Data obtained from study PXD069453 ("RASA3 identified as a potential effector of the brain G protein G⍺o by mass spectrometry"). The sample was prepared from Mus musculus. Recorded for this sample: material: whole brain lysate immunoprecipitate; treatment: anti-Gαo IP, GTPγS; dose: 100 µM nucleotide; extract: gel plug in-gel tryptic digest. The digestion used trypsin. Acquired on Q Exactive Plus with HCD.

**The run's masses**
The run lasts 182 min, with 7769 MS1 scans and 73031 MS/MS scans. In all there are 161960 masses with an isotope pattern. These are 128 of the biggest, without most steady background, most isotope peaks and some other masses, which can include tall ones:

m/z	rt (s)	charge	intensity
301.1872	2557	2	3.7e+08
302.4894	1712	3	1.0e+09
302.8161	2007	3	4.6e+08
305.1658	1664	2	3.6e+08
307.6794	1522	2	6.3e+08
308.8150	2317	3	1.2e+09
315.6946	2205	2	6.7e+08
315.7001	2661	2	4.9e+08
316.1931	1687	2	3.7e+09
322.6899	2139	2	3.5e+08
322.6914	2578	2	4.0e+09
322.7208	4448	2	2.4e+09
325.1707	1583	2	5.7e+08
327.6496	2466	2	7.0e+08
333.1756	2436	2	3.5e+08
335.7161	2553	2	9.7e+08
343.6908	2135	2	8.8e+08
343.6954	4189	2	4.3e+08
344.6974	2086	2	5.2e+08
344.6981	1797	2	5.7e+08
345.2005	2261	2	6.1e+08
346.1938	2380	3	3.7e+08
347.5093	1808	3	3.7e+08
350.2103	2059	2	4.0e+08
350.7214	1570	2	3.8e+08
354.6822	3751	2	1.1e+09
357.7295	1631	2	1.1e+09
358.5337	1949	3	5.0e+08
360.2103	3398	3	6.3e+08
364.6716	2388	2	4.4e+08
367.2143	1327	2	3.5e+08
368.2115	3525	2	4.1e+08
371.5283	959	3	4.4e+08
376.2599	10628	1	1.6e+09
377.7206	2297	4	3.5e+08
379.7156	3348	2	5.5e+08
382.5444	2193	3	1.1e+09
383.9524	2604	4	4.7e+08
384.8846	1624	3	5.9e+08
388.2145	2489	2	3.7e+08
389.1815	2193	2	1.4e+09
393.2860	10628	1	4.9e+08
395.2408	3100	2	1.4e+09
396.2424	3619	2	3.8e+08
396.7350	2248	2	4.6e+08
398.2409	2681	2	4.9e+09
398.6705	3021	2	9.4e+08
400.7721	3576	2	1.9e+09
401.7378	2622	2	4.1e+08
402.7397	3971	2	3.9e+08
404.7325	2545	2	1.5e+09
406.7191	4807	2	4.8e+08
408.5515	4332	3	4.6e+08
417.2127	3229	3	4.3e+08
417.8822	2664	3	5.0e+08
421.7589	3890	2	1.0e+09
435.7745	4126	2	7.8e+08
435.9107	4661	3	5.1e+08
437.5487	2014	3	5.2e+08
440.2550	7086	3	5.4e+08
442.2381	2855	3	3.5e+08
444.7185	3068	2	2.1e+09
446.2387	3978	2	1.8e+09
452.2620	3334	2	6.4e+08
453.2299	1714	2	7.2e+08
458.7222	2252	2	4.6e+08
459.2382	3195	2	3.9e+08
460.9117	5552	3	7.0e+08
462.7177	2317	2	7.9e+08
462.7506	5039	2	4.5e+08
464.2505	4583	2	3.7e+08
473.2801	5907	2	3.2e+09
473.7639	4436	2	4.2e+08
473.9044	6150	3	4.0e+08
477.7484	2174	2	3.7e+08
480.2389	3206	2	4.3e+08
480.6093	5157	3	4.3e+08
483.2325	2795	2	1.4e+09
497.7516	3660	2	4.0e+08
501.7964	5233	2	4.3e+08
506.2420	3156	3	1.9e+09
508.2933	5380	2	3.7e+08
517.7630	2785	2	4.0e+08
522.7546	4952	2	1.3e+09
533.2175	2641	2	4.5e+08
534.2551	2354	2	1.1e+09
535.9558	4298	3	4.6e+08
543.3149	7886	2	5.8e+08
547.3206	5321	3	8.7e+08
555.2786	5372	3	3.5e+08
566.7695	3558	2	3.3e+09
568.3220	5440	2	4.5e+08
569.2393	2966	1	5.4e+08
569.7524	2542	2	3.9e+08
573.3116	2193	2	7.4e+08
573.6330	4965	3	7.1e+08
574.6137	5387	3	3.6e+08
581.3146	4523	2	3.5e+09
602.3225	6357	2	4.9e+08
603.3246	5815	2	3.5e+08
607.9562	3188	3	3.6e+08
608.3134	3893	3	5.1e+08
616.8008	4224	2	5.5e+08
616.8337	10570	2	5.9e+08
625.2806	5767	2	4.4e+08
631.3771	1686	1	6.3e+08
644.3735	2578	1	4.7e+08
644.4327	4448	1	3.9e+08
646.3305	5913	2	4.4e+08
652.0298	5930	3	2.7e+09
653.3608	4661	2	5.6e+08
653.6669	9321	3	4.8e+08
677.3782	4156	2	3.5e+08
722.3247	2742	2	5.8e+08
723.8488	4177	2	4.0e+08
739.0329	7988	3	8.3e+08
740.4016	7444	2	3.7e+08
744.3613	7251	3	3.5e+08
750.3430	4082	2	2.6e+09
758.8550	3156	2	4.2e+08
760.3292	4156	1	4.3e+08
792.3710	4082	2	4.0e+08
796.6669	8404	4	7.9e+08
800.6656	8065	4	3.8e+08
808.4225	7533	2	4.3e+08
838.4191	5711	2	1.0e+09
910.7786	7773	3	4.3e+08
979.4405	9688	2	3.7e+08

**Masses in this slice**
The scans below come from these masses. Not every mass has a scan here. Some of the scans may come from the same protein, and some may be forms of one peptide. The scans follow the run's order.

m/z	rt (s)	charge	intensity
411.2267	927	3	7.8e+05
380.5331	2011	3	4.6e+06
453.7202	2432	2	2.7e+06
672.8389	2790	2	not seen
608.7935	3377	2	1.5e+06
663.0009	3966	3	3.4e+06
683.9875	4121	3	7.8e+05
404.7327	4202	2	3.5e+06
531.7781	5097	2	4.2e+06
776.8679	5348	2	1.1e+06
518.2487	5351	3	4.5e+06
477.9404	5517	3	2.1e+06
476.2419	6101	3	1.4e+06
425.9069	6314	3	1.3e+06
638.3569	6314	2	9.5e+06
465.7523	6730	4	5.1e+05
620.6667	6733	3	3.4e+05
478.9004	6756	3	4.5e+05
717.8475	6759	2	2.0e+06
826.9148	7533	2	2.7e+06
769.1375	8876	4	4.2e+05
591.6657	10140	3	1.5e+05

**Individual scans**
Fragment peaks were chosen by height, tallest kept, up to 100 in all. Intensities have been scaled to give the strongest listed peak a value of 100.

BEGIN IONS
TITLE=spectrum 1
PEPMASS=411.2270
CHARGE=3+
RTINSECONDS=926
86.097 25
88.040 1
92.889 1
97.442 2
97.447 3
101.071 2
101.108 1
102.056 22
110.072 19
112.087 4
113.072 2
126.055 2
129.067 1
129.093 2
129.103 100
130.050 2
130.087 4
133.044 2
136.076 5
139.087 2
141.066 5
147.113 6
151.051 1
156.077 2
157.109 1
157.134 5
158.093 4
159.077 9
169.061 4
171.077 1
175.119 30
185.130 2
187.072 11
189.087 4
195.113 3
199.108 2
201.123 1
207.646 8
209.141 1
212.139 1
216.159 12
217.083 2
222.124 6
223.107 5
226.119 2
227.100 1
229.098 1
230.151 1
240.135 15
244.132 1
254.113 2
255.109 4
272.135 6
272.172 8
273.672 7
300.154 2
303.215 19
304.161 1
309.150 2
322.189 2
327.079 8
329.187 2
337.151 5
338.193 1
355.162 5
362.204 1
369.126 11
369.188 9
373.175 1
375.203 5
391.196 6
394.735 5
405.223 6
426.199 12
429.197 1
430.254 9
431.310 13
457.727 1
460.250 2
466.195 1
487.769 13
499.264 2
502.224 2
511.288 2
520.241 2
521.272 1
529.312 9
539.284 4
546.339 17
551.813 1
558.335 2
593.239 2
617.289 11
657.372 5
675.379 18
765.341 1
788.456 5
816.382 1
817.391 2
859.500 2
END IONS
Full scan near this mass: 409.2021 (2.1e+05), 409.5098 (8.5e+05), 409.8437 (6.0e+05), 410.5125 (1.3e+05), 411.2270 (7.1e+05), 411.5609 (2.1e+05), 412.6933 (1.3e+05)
Peptide candidates:
* AATELAEN(deam)KRK	fair, 75%
* AATEALEN(deam)KRK	speculative, 20%
The peaks leave doubt about the order of one residue pair.
Source protein: Microtubule-actin cross-linking factor 1, isoforms 1/2/3/4 (Macf1, Q9QXZ0), if the peptide is right
Annotated peaks under the best match:
147.113  y1 +K
303.215  y2 +R
431.310  y3 +K
216.159  y3++
546.339  y4 +N(deam)
273.672  y4++
675.379  y5 +E
338.193  y5++
859.500  y7 +LA
430.254  y7++
244.132  b3 +AAT
373.175  b4 +E
129.103  y1-H2O
130.087  y1-NH3
207.646  y3-NH3++
529.312  y4-NH3
657.372  y5-H2O
329.187  y5-H2O++
226.119  b3-H2O
355.162  b4-H2O
539.284  b6-H2O
405.223  p-H2O+++
429.197  int. LAEN(deam)
86.097  L/I immonium
101.108  K immonium
102.056  E immonium
112.087  R-NH3 immonium

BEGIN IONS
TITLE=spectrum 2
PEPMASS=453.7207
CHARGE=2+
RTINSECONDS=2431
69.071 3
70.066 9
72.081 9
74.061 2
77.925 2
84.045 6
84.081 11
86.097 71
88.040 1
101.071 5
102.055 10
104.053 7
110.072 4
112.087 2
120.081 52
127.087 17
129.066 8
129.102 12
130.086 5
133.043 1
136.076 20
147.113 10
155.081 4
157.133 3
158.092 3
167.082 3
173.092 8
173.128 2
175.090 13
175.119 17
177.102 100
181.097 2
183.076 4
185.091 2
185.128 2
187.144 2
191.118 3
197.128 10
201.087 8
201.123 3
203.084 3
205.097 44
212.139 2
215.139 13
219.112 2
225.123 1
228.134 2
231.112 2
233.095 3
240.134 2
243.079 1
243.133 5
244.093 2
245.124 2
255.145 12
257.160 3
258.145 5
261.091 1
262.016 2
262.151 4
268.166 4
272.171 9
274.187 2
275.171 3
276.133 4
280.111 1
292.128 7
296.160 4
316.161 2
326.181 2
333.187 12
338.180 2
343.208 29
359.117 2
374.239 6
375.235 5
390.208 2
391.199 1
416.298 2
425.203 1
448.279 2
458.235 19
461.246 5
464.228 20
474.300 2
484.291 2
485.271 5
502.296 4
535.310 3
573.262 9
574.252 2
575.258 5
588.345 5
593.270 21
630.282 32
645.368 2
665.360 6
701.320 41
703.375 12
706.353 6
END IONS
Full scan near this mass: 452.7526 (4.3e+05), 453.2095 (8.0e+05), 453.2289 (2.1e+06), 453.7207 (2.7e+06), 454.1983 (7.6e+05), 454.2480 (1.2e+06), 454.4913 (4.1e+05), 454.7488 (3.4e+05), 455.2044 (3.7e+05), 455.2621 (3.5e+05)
Peptide candidates:
* EAIEMASR	firm, 98%
Source protein: Microtubule-actin cross-linking factor 1, isoforms 1/2/3/4 (Macf1, Q9QXZ0) (or a close relative)
Annotated peaks:
175.119  y1 +R
262.151  y2 +S
333.187  y3 +A
464.228  y4 +M
593.270  y5 +E
706.353  y6 +I
201.087  b2 +EA
574.252  b5 +IEM
158.092  y1-NH3
245.124  y2-NH3
316.161  y3-NH3
575.258  y5-H2O
183.076  b2-H2O
296.160  b3-H2O
425.203  b4-H2O
102.055  a1
173.092  a2
84.045  E-H2O immonium
86.097  L/I immonium
104.053  M immonium
112.087  R-NH3 immonium

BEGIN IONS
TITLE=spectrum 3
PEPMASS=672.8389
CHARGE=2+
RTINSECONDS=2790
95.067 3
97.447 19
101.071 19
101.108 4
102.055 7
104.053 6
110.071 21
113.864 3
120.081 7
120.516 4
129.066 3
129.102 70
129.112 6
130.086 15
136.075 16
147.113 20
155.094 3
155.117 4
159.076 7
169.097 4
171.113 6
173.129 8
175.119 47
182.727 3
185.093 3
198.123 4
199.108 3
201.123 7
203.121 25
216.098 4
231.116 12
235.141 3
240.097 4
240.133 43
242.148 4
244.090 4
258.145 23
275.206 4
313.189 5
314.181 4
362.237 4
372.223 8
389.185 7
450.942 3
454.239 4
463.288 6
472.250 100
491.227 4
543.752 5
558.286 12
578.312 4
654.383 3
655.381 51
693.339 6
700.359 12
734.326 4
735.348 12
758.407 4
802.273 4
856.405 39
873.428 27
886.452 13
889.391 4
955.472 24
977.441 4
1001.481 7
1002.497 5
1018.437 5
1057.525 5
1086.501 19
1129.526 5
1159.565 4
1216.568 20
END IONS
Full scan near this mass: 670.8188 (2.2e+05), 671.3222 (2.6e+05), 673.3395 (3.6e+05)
Peptide candidates:
* KSQDSVLDPAER	firm, 99%
Source protein: Microtubule-actin cross-linking factor 1, isoforms 1/2/3/4 (Macf1, Q9QXZ0)
Annotated peaks:
175.119  y1 +R
472.250  y4 +PAE
700.359  y6 +LD
886.452  y8 +SV
1001.481  y9 +D
1129.526  y10 +Q
1216.568  y11 +S
758.407  b7
873.428  b8 +D
454.239  y4-H2O
198.123  b2-H2O
199.108  b2-NH3
856.405  b8-NH3
101.108  a1
101.071  Q immonium
102.055  E immonium
129.112  R immonium

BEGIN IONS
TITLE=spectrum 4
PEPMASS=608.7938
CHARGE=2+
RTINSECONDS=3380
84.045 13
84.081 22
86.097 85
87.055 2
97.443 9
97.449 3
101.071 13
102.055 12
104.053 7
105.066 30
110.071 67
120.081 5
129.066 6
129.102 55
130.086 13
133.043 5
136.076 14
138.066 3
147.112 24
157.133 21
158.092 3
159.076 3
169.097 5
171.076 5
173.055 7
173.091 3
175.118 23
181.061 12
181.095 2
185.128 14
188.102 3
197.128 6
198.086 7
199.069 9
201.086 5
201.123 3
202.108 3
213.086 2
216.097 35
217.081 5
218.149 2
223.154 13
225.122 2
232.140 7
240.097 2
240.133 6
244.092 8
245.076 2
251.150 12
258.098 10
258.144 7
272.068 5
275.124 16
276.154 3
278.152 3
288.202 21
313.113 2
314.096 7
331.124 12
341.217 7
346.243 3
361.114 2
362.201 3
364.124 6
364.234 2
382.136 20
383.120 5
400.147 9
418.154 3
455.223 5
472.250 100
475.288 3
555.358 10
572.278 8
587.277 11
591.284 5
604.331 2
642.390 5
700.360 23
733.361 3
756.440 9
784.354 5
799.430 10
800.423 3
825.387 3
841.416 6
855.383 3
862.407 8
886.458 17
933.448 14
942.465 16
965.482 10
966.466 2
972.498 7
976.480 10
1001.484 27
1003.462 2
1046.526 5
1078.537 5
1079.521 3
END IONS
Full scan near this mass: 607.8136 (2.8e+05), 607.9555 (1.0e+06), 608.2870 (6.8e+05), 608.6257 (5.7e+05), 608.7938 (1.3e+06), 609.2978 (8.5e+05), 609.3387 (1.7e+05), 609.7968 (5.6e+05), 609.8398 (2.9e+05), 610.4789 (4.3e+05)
Against scan 3, the neutral mass is about 128.09 Da lighter. Recurring here: that scan's y1, y4, y6, y8 and y9.
Peptide candidates:
* SQDSVLDPAER	firm, 99%
Source protein: Microtubule-actin cross-linking factor 1, isoforms 1/2/3/4 (Macf1, Q9QXZ0)
Annotated peaks:
175.118  y1 +R
472.250  y4 +PAE
587.277  y5 +D
700.360  y6 +L
799.430  y7 +V
886.458  y8 +S
1001.484  y9 +D
216.097  b2 +SQ
331.124  b3 +D
418.154  b4 +S
158.092  y1-NH3
455.223  y4-NH3
198.086  b2-H2O
199.069  b2-NH3
313.113  b3-H2O
314.096  b3-NH3
400.147  b4-H2O
188.102  a2
84.045  E-H2O immonium
86.097  L/I immonium
101.071  Q immonium
102.055  E immonium

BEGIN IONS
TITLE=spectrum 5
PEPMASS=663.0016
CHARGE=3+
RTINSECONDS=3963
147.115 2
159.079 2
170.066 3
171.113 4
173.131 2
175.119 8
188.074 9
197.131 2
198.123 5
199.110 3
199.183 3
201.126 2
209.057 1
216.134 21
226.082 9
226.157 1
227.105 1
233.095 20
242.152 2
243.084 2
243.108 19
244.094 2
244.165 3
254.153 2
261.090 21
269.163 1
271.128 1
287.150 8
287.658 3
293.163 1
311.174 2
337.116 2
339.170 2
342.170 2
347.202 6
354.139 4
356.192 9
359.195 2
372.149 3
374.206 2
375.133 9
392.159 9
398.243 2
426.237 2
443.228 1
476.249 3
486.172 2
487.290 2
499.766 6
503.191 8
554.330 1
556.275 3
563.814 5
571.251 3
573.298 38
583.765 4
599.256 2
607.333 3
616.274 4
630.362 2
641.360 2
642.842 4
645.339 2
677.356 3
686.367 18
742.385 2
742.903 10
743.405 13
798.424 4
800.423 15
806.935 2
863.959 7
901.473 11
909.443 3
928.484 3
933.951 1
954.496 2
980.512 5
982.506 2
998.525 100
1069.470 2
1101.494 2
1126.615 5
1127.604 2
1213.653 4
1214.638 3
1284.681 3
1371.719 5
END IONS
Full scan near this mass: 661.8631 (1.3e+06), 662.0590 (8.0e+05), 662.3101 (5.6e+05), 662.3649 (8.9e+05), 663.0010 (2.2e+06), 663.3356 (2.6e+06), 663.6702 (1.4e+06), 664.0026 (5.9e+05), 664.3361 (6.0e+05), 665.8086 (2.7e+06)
Peptide candidates:
* MENQLSASKPTGGLPETAR	firm, 99%
Source protein: Microtubule-actin cross-linking factor 1, isoforms 1/2/3/4 (Macf1, Q9QXZ0)
Annotated peaks:
175.119  y1 +R
347.202  y3 +TA
476.249  y4 +E
573.298  y5 +P
287.150  y5++
743.405  y7 +GL
800.423  y8 +G
901.473  y9 +T
998.525  y10 +P
499.766  y10++
1126.615  y11 +K
563.814  y11++
1213.653  y12 +S
607.333  y12++
1284.681  y13 +A
642.842  y13++
1371.719  y14 +S
686.367  y14++
742.903  y15++ +L
806.935  y16++ +Q
863.959  y17++ +N
928.484  y18++ +E
261.090  b2 +ME
375.133  b3 +N
503.191  b4 +Q
616.274  b5 +L
556.275  y5-NH3
980.512  y10-H2O
677.356  y14-H2O++
798.424  y16-NH3++
233.095  a2
171.113  int. GL
198.123  int. SK-H2O
216.134  int. SK
226.082  int. EN-H2O
226.157  int. KP
243.108  int. NQ
244.094  int. EN
354.139  int. ENQ-H2O
356.192  int. NQL
359.195  int. LSAS
372.149  int. ENQ
374.206  int. SASK
426.237  int. PTGGL

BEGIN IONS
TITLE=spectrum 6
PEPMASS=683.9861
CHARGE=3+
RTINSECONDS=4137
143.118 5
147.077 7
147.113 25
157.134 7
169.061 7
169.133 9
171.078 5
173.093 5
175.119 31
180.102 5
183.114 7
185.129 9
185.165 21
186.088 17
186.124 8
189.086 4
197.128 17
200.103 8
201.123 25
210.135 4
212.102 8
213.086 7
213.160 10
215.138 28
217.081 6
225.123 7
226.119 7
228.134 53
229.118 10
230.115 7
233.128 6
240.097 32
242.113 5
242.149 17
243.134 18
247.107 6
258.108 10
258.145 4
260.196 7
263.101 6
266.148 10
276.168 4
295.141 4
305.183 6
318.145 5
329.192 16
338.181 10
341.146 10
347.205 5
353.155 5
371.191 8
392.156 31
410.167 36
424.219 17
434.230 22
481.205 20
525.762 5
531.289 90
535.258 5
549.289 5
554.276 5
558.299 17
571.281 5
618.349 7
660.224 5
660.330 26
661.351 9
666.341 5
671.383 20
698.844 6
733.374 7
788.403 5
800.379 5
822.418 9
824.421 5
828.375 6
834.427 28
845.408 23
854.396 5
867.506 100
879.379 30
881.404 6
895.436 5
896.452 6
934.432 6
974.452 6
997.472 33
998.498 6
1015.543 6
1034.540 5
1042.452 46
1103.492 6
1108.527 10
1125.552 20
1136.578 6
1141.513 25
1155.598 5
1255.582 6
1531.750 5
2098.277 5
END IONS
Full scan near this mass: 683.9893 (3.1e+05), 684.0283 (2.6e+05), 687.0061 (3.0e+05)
Peptide candidates:
* VLETENNFEEGQEPSATR	firm, 99%
Source protein: Microtubule-actin cross-linking factor 1, isoforms 1/2/3/4 (Macf1, Q9QXZ0)
Annotated peaks:
175.119  y1 +R
276.168  y2 +T
347.205  y3 +A
434.230  y4 +S
531.289  y5 +P
266.148  y5++
660.330  y6 +E
788.403  y7 +Q
845.408  y8 +G
974.452  y9 +E
1103.492  y10 +E
213.160  b2 +VL
800.379  b7
329.192  y3-H2O
828.375  y8-NH3
554.276  b5-H2O
185.165  a2

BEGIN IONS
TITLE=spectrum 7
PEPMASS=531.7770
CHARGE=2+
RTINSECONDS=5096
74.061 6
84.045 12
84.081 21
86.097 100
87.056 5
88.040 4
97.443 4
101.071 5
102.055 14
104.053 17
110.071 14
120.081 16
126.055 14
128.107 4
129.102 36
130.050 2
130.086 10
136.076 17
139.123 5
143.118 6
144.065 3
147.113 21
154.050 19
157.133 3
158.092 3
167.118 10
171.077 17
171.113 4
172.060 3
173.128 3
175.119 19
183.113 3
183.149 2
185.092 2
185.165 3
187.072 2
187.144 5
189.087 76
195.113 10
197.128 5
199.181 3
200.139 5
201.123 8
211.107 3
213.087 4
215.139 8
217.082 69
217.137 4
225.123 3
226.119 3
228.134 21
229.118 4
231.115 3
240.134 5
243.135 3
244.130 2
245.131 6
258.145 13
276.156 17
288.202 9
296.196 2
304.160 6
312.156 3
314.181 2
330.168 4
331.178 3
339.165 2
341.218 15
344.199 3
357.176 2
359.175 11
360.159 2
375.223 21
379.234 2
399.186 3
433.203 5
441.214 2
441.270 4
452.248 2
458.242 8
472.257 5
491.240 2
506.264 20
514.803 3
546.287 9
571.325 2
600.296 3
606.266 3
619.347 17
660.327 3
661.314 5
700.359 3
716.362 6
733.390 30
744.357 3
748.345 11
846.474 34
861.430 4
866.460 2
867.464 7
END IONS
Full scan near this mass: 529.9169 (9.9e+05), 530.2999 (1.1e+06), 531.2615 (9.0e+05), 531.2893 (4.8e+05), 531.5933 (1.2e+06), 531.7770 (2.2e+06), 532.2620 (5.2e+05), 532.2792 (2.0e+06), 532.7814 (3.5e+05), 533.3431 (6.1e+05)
Peptide candidates:
* SELNLMVEK	firm, 99%
Source protein: Microtubule-actin cross-linking factor 1, isoforms 1/2/3/4 (Macf1, Q9QXZ0)
Annotated peaks:
147.113  y1 +K
276.156  y2 +E
375.223  y3 +V
506.264  y4 +M
619.347  y5 +L
733.390  y6 +N
846.474  y7 +L
217.082  b2 +SE
330.168  b3 +L
129.102  y1-H2O
130.086  y1-NH3
258.145  y2-H2O
716.362  y6-NH3
312.156  b3-H2O
189.087  a2
200.139  int. LN-CO
201.123  int. VE-CO
211.107  int. VE-H2O
215.139  int. EL-CO
217.137  int. LM-CO
225.123  int. EL-H2O
228.134  int. LN
229.118  int. VE
231.115  int. MV
243.135  int. EL
245.131  int. LM
339.165  int. ELN-H2O
341.218  int. LNL
344.199  int. LMV
357.176  int. ELN
359.175  int. NLM
360.159  int. MVE
458.242  int. NLMV
472.257  int. LNLM
84.045  E-H2O immonium
84.081  K-NH3 immonium
86.097  L/I immonium
87.056  N immonium
102.055  E immonium
104.053  M immonium

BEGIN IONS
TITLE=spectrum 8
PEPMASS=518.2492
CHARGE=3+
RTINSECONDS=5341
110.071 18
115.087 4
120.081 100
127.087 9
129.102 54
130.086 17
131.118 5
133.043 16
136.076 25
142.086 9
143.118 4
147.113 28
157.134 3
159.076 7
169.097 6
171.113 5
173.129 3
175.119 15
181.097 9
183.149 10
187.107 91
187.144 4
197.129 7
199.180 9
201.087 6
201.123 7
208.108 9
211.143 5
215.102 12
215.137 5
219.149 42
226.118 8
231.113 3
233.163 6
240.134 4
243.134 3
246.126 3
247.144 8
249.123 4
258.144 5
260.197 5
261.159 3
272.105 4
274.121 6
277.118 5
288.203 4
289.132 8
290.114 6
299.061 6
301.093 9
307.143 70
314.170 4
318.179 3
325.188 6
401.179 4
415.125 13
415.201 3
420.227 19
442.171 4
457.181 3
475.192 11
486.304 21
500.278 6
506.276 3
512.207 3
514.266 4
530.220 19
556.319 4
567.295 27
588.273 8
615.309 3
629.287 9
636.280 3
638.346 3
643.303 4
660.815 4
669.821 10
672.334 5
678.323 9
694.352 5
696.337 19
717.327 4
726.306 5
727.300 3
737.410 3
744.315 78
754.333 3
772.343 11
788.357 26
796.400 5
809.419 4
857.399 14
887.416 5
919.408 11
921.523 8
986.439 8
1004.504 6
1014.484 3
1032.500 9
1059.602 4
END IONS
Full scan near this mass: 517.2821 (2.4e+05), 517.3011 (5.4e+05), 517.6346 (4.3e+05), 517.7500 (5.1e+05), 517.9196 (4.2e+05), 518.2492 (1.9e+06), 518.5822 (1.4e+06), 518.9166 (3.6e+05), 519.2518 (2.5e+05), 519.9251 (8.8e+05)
Peptide candidates:
* DVEREDIEFIC(cam)K	firm, 99%
Source protein: T-complex protein 1 subunit delta (Cct4, P80315)
Annotated peaks:
147.113  y1 +K
307.143  y2 +C(cam)
420.227  y3 +I
567.295  y4 +F
696.337  y5 +E
809.419  y6 +I
669.821  y10++
215.102  b2 +DV
629.287  b5 +ERE
744.315  b6 +D
857.399  b7 +I
986.439  b8 +E
129.102  y1-H2O
130.086  y1-NH3
289.132  y2-H2O
290.114  y2-NH3
678.323  y5-H2O
660.815  y10-H2O++
726.306  b6-H2O
187.107  a2
215.137  int. IE-CO
233.163  int. FI-CO
243.134  int. IE
246.126  int. IC(cam)-CO
249.123  int. EF-CO
261.159  int. FI
274.121  int. IC(cam)
277.118  int. EF
401.179  int. RED
530.220  int. ERED
120.081  F immonium
133.043  C(cam) immonium

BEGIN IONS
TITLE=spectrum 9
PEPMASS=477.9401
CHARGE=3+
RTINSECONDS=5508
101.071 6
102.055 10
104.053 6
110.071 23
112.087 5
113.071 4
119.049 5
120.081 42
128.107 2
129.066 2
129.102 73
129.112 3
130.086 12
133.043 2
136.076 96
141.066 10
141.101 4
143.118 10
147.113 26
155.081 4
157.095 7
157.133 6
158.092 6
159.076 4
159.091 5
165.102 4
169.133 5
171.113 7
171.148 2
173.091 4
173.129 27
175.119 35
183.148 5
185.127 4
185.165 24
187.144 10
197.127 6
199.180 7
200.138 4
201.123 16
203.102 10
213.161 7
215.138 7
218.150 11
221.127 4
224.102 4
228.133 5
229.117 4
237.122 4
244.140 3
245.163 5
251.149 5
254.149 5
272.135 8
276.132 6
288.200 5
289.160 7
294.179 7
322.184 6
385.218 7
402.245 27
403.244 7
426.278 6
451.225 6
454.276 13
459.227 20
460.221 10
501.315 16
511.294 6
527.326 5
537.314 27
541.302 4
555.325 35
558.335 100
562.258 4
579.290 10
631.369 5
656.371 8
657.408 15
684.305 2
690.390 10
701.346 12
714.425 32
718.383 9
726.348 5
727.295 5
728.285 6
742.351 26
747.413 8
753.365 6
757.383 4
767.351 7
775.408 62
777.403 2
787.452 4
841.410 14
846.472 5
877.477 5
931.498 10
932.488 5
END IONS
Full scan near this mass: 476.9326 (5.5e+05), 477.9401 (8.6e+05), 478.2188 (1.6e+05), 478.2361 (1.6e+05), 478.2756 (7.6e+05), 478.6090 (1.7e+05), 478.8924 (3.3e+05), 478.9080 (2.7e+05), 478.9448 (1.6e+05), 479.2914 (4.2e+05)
Peptide candidates:
* RSPLTYGVGVLNR	firm, 99%
Source protein: Heat shock 70 kDa protein 12A (Hspa12a, Q8K0U4) (or a close relative)
Annotated peaks:
175.119  y1 +R
289.160  y2 +N
402.245  y3 +L
501.315  y4 +V
558.335  y5 +G
657.408  y6 +V
714.425  y7 +G
244.140  b2 +RS
454.276  b4 +PL
555.325  b5 +T
718.383  b6 +Y
775.408  b7 +G
931.498  b9 +VG
158.092  y1-NH3
272.135  y2-NH3
385.218  y3-NH3
537.314  b5-H2O
129.112  a1
527.326  a5
690.390  a6
747.413  a7
129.102  int. GV-CO
157.095  int. GV
185.165  int. VL-CO
187.144  int. LT-CO
197.127  int. LT-H2O
200.138  int. LN-CO
213.161  int. VL
215.138  int. LT
228.133  int. LN
112.087  R-NH3 immonium
136.076  Y immonium

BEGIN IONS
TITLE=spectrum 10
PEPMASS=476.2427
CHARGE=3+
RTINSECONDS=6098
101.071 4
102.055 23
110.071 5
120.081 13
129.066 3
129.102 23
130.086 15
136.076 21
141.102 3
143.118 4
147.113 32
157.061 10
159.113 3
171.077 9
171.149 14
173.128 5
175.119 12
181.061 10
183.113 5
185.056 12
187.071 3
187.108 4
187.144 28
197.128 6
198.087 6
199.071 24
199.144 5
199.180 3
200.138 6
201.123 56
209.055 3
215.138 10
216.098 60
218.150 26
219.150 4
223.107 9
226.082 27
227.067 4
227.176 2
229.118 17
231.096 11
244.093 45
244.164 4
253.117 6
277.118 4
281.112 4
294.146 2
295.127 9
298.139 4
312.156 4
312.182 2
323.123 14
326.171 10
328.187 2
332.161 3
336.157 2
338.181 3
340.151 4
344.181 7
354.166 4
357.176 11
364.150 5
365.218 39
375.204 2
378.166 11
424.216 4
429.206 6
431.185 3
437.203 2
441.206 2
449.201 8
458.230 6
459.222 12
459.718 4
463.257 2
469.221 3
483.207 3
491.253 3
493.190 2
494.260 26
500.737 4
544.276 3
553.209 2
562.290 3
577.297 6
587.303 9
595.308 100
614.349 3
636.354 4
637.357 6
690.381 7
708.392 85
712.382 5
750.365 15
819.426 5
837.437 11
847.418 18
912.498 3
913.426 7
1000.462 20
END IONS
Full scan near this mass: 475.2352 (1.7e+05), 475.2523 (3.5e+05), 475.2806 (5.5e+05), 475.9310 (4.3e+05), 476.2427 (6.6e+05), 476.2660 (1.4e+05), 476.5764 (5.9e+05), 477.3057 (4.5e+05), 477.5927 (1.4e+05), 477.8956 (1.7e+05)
Peptide candidates:
* DLVVSYYQFHR	firm, 99%
Source protein: Sulfotransferase 4A1 (Sult4a1, P63046)
Annotated peaks:
175.119  y1 +R
312.182  y2 +H
587.303  y4 +QF
750.365  y5 +Y
913.426  y6 +Y
1000.462  y7 +S
500.737  y7++
229.118  b2 +DL
328.187  b3 +V
201.123  a2
101.071  Q immonium
110.071  H immonium
120.081  F immonium
136.076  Y immonium

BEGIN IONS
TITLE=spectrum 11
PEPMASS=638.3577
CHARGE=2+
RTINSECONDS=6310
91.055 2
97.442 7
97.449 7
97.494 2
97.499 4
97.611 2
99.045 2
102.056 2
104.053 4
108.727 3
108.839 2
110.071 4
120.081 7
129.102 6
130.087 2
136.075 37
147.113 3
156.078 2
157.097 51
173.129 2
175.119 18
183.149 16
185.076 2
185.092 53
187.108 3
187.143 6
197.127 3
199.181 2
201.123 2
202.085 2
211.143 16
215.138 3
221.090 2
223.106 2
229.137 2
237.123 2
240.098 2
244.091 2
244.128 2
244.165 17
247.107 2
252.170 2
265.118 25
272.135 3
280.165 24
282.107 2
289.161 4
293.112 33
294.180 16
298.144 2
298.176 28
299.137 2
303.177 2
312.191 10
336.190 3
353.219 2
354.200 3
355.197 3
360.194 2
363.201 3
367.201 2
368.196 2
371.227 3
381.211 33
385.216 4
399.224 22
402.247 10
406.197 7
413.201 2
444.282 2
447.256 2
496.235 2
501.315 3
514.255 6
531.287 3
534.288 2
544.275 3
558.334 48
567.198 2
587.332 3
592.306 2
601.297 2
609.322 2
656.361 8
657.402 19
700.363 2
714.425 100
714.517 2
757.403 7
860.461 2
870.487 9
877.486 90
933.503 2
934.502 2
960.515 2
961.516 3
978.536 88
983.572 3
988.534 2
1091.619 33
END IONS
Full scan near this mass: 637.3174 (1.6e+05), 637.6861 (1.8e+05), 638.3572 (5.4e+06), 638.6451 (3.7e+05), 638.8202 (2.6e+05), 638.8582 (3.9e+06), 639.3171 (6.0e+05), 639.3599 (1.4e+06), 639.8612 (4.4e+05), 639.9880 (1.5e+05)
Relative to scan 9, this peptide measures about 156.10 Da lighter. The peaks in common include scan 9's y1, y2, y3, y4, y5, y6 and y7. Shifted by that mass: that scan's b4 to 298.176 (b3 here), b5 to 399.224 (b4 here).
Peptide candidates:
* SPLTYGVGVLNR	firm, 99%
Source protein: Heat shock 70 kDa protein 12A (Hspa12a, Q8K0U4) (or a close relative)
Annotated peaks:
175.119  y1 +R
289.161  y2 +N
402.247  y3 +L
501.315  y4 +V
558.334  y5 +G
657.402  y6 +V
714.425  y7 +G
877.486  y8 +Y
978.536  y9 +T
1091.619  y10 +L
185.092  b2 +SP
298.176  b3 +L
399.224  b4 +T
272.135  y2-NH3
385.216  y3-NH3
860.461  y8-NH3
961.516  y9-NH3
280.165  b3-H2O
381.211  b4-H2O
544.275  b5-H2O
601.297  b6-H2O
700.363  b7-H2O
157.097  a2
371.227  a4
183.149  int. PL-CO
187.143  int. LT-CO
197.127  int. LT-H2O
211.143  int. PL
215.138  int. LT
221.090  int. YG
237.123  int. TY-CO
247.107  int. TY-H2O
265.118  int. TY
294.180  int. PLT-H2O
312.191  int. PLT
136.075  Y immonium

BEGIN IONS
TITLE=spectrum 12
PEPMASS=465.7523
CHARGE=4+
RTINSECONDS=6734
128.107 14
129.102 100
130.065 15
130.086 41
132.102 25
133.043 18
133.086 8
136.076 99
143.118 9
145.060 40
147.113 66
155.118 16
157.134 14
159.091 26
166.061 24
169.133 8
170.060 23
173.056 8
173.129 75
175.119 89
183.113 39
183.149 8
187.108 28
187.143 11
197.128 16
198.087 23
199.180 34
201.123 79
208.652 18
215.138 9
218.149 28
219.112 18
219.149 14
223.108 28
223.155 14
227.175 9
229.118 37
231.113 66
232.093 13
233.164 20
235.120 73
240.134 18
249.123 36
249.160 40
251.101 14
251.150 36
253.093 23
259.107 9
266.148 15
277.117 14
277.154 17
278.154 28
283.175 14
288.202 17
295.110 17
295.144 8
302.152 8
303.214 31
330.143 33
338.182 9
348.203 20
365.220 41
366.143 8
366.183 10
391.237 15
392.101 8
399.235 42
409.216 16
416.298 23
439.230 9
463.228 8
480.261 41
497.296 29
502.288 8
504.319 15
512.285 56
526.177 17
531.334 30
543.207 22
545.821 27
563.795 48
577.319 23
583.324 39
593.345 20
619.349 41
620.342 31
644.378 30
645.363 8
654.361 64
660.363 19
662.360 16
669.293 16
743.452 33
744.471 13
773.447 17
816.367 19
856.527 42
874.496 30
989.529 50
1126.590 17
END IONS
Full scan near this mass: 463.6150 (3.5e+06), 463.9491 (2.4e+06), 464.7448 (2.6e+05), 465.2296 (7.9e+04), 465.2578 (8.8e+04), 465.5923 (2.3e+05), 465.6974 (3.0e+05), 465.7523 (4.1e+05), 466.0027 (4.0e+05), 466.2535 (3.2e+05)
Peptide candidates:
* SGSLLYLHDTLEDIKR	firm, 99%
Source protein: Deubiquitinating protein VCPIP1 (Vcpip1, Q8CDG3)
Annotated peaks:
175.119  y1 +R
303.214  y2 +K
416.298  y3 +I
208.652  y3++
531.334  y4 +D
660.363  y5 +E
773.447  y6 +L
874.496  y7 +T
989.529  y8 +D
1126.590  y9 +H
563.795  y9++
620.342  y10++ +L
145.060  b2 +SG
232.093  b3 +S
136.076  Y immonium

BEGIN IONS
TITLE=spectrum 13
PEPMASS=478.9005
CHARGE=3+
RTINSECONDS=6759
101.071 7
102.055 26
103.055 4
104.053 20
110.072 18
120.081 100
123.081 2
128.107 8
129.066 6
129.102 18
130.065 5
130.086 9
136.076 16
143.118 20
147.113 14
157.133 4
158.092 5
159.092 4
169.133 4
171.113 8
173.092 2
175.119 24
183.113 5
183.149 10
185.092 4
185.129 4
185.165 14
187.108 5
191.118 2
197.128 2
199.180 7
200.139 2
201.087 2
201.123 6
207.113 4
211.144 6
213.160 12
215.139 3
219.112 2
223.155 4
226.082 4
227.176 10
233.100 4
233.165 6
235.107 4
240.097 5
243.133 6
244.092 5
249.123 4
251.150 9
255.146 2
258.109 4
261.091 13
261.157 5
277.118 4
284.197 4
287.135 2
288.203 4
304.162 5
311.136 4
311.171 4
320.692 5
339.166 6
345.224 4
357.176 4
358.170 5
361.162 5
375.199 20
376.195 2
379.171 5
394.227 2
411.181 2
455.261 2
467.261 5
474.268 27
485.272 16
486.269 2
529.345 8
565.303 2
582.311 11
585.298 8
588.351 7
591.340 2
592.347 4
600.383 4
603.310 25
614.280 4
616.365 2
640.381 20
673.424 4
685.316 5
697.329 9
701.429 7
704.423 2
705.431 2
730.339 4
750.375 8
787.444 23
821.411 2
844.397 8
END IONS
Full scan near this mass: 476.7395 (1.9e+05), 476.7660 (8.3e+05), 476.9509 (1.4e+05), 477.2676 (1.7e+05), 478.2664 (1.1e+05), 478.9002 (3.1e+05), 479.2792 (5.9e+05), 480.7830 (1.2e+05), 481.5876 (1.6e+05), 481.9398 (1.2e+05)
Peptide candidates:
* ENLEQAFEVAER	firm, 99%
Source protein: Microtubule-actin cross-linking factor 1, isoforms 1/2/3/4 (Macf1, Q9QXZ0)
Annotated peaks:
175.119  y1 +R
304.162  y2 +E
375.199  y3 +A
474.268  y4 +V
603.310  y5 +E
750.375  y6 +F
821.411  y7 +A
244.092  b2 +EN
357.176  b3 +L
614.280  b5 +EQ
685.316  b6 +A
158.092  y1-NH3
287.135  y2-NH3
358.170  y3-NH3
585.298  y5-H2O
226.082  b2-H2O
339.166  b3-H2O
102.055  a1
101.071  Q immonium
120.081  F immonium

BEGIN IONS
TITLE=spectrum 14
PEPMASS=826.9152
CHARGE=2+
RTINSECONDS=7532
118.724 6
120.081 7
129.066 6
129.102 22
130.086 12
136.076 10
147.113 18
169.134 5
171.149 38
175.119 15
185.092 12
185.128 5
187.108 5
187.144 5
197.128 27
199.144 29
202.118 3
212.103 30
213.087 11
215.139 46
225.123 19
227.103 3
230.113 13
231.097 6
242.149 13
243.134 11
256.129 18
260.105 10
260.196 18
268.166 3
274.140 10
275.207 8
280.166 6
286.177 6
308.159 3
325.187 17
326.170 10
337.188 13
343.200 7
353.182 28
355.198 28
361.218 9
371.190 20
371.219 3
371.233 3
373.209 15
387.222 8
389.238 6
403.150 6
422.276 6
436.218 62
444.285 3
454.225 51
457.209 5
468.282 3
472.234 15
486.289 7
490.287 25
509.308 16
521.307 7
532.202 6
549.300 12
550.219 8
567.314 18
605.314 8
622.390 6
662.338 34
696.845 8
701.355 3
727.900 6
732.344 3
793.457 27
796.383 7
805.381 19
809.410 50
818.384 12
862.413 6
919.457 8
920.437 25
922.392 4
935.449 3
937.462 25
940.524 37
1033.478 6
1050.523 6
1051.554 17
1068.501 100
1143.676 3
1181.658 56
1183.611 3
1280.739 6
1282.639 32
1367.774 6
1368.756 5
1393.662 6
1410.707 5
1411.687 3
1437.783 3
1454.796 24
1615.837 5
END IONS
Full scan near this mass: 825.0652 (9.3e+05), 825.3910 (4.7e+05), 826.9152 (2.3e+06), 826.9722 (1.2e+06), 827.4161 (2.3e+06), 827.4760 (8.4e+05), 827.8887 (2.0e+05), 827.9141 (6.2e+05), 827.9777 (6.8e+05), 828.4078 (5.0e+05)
Peptide candidates:
* EIQTIMQFGDTEIK	firm, 99%
Source protein: Heat shock 70 kDa protein 12A (Hspa12a, Q8K0U4)
Annotated peaks:
147.113  y1 +K
260.196  y2 +I
389.238  y3 +E
490.287  y4 +T
605.314  y5 +D
662.338  y6 +G
809.410  y7 +F
937.462  y8 +Q
1068.501  y9 +M
1282.639  y11 +TI
1410.707  y12 +Q
243.134  b2 +EI
371.190  b3 +Q
472.234  b4 +T
129.102  y1-H2O
130.086  y1-NH3
371.233  y3-H2O
919.457  y8-H2O
920.437  y8-NH3
1393.662  y12-NH3
696.845  y12-H2O++
225.123  b2-H2O
353.182  b3-H2O
454.225  b4-H2O
567.314  b5-H2O
215.139  a2
343.200  a3
202.118  int. QT-CO
212.103  int. QT-H2O
213.087  int. TE-H2O
230.113  int. QT
231.097  int. TE
242.149  int. IQ
260.105  int. MQ
120.081  F immonium

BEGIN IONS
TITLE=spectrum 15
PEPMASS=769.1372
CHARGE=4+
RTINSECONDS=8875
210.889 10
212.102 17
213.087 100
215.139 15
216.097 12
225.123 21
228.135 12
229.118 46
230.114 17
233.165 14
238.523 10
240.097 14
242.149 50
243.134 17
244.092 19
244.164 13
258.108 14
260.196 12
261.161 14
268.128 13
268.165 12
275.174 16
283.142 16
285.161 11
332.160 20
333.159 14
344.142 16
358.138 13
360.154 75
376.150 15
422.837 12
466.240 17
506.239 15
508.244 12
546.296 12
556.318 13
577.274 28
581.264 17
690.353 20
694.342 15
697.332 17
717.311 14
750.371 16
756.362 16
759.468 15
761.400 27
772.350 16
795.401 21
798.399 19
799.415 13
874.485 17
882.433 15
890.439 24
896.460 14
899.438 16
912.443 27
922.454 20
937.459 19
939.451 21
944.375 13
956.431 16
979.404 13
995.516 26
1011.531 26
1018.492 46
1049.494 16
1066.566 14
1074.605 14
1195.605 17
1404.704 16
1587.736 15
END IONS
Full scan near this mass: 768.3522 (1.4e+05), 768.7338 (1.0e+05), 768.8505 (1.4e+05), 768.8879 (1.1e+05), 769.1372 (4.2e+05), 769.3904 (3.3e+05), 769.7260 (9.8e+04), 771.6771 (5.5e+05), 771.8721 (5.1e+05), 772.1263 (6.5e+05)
Peptide candidates:
* EVEQNLERDQVASLSSGVIQEALANNMK at M+1	good, 85%
Source protein: Microtubule-actin cross-linking factor 1, isoforms 1/2/3/4 (Macf1, Q9QXZ0)
Annotated peaks:
506.239  y4
577.274  y5 +A
690.353  y6 +L
761.400  y7 +A
890.439  y8 +E
1018.492  y9 +Q
229.118  b2 +EV
697.332  b12-H2O++

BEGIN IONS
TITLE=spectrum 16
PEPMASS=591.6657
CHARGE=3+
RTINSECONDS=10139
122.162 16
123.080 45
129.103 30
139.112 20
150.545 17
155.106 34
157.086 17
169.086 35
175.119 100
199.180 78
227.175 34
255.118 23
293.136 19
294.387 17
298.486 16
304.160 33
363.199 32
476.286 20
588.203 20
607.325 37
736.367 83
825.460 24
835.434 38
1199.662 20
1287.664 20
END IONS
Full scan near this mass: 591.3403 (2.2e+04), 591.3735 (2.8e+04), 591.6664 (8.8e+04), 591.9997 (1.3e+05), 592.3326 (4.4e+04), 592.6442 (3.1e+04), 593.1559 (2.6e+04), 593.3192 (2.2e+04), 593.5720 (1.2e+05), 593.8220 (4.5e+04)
Peptide candidates:
* LLLLDQELVEMLTSR	firm, 99%
Source protein: Microtubule-actin cross-linking factor 1, isoforms 1/2/3/4 (Macf1, Q9QXZ0)
Annotated peaks:
175.119  y1 +R
363.199  y3 +TS
476.286  y4 +L
607.325  y5 +M
304.160  y5++
736.367  y6 +E
835.434  y7 +V
227.175  b2 +LL
825.460  b7
199.180  a2

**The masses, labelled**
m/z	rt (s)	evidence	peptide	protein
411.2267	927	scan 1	AATELAEN(deam)KRK (uncertain)	Macf1, if the peptide is right
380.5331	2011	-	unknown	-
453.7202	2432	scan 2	EAIEMASR	Macf1 (or a close relative)
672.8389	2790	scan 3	KSQDSVLDPAER	Macf1
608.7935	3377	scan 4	SQDSVLDPAER	Macf1
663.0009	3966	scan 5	MENQLSASKPTGGLPETAR	Macf1
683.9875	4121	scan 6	VLETENNFEEGQEPSATR	Macf1
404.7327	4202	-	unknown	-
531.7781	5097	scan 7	SELNLMVEK	Macf1
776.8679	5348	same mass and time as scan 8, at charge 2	DVEREDIEFIC(cam)K	Cct4
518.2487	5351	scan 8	DVEREDIEFIC(cam)K	Cct4
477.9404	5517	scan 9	RSPLTYGVGVLNR	Hspa12a (or a close relative)
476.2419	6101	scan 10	DLVVSYYQFHR	Sult4a1
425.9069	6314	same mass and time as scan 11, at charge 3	SPLTYGVGVLNR	Hspa12a (or a close relative)
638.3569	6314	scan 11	SPLTYGVGVLNR	Hspa12a (or a close relative)
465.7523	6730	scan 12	SGSLLYLHDTLEDIKR	Vcpip1
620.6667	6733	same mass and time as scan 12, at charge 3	SGSLLYLHDTLEDIKR	Vcpip1
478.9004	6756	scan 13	ENLEQAFEVAER	Macf1
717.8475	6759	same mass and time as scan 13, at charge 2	ENLEQAFEVAER	Macf1
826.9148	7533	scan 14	EIQTIMQFGDTEIK	Hspa12a
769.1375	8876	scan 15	EVEQNLERDQVASLSSGVIQEALANNMK at M+1	Macf1
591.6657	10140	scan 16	LLLLDQELVEMLTSR	Macf1

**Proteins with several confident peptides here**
- Scans 2, 3, 4, 5, 6, 7, 13, 15 and 16: 9 peptides of Microtubule-actin cross-linking factor 1, isoforms 1/2/3/4 (Macf1, Q9QXZ0). These scans cover residues 56-67, 253-264, 928-935, 1133-1141, 1986-2000, 3911-3928, 4092-4119 and 6307-6325 of its 7354 residues. 1 of the peptides could also come from a close relative. Scan 1 may belong here too.
- Scans 9, 11 and 14: 3 peptides of Heat shock 70 kDa protein 12A (Hspa12a, Q8K0U4). These scans cover residues 532-544 and 641-654 of its 675 residues. 2 of the peptides could also come from a close relative.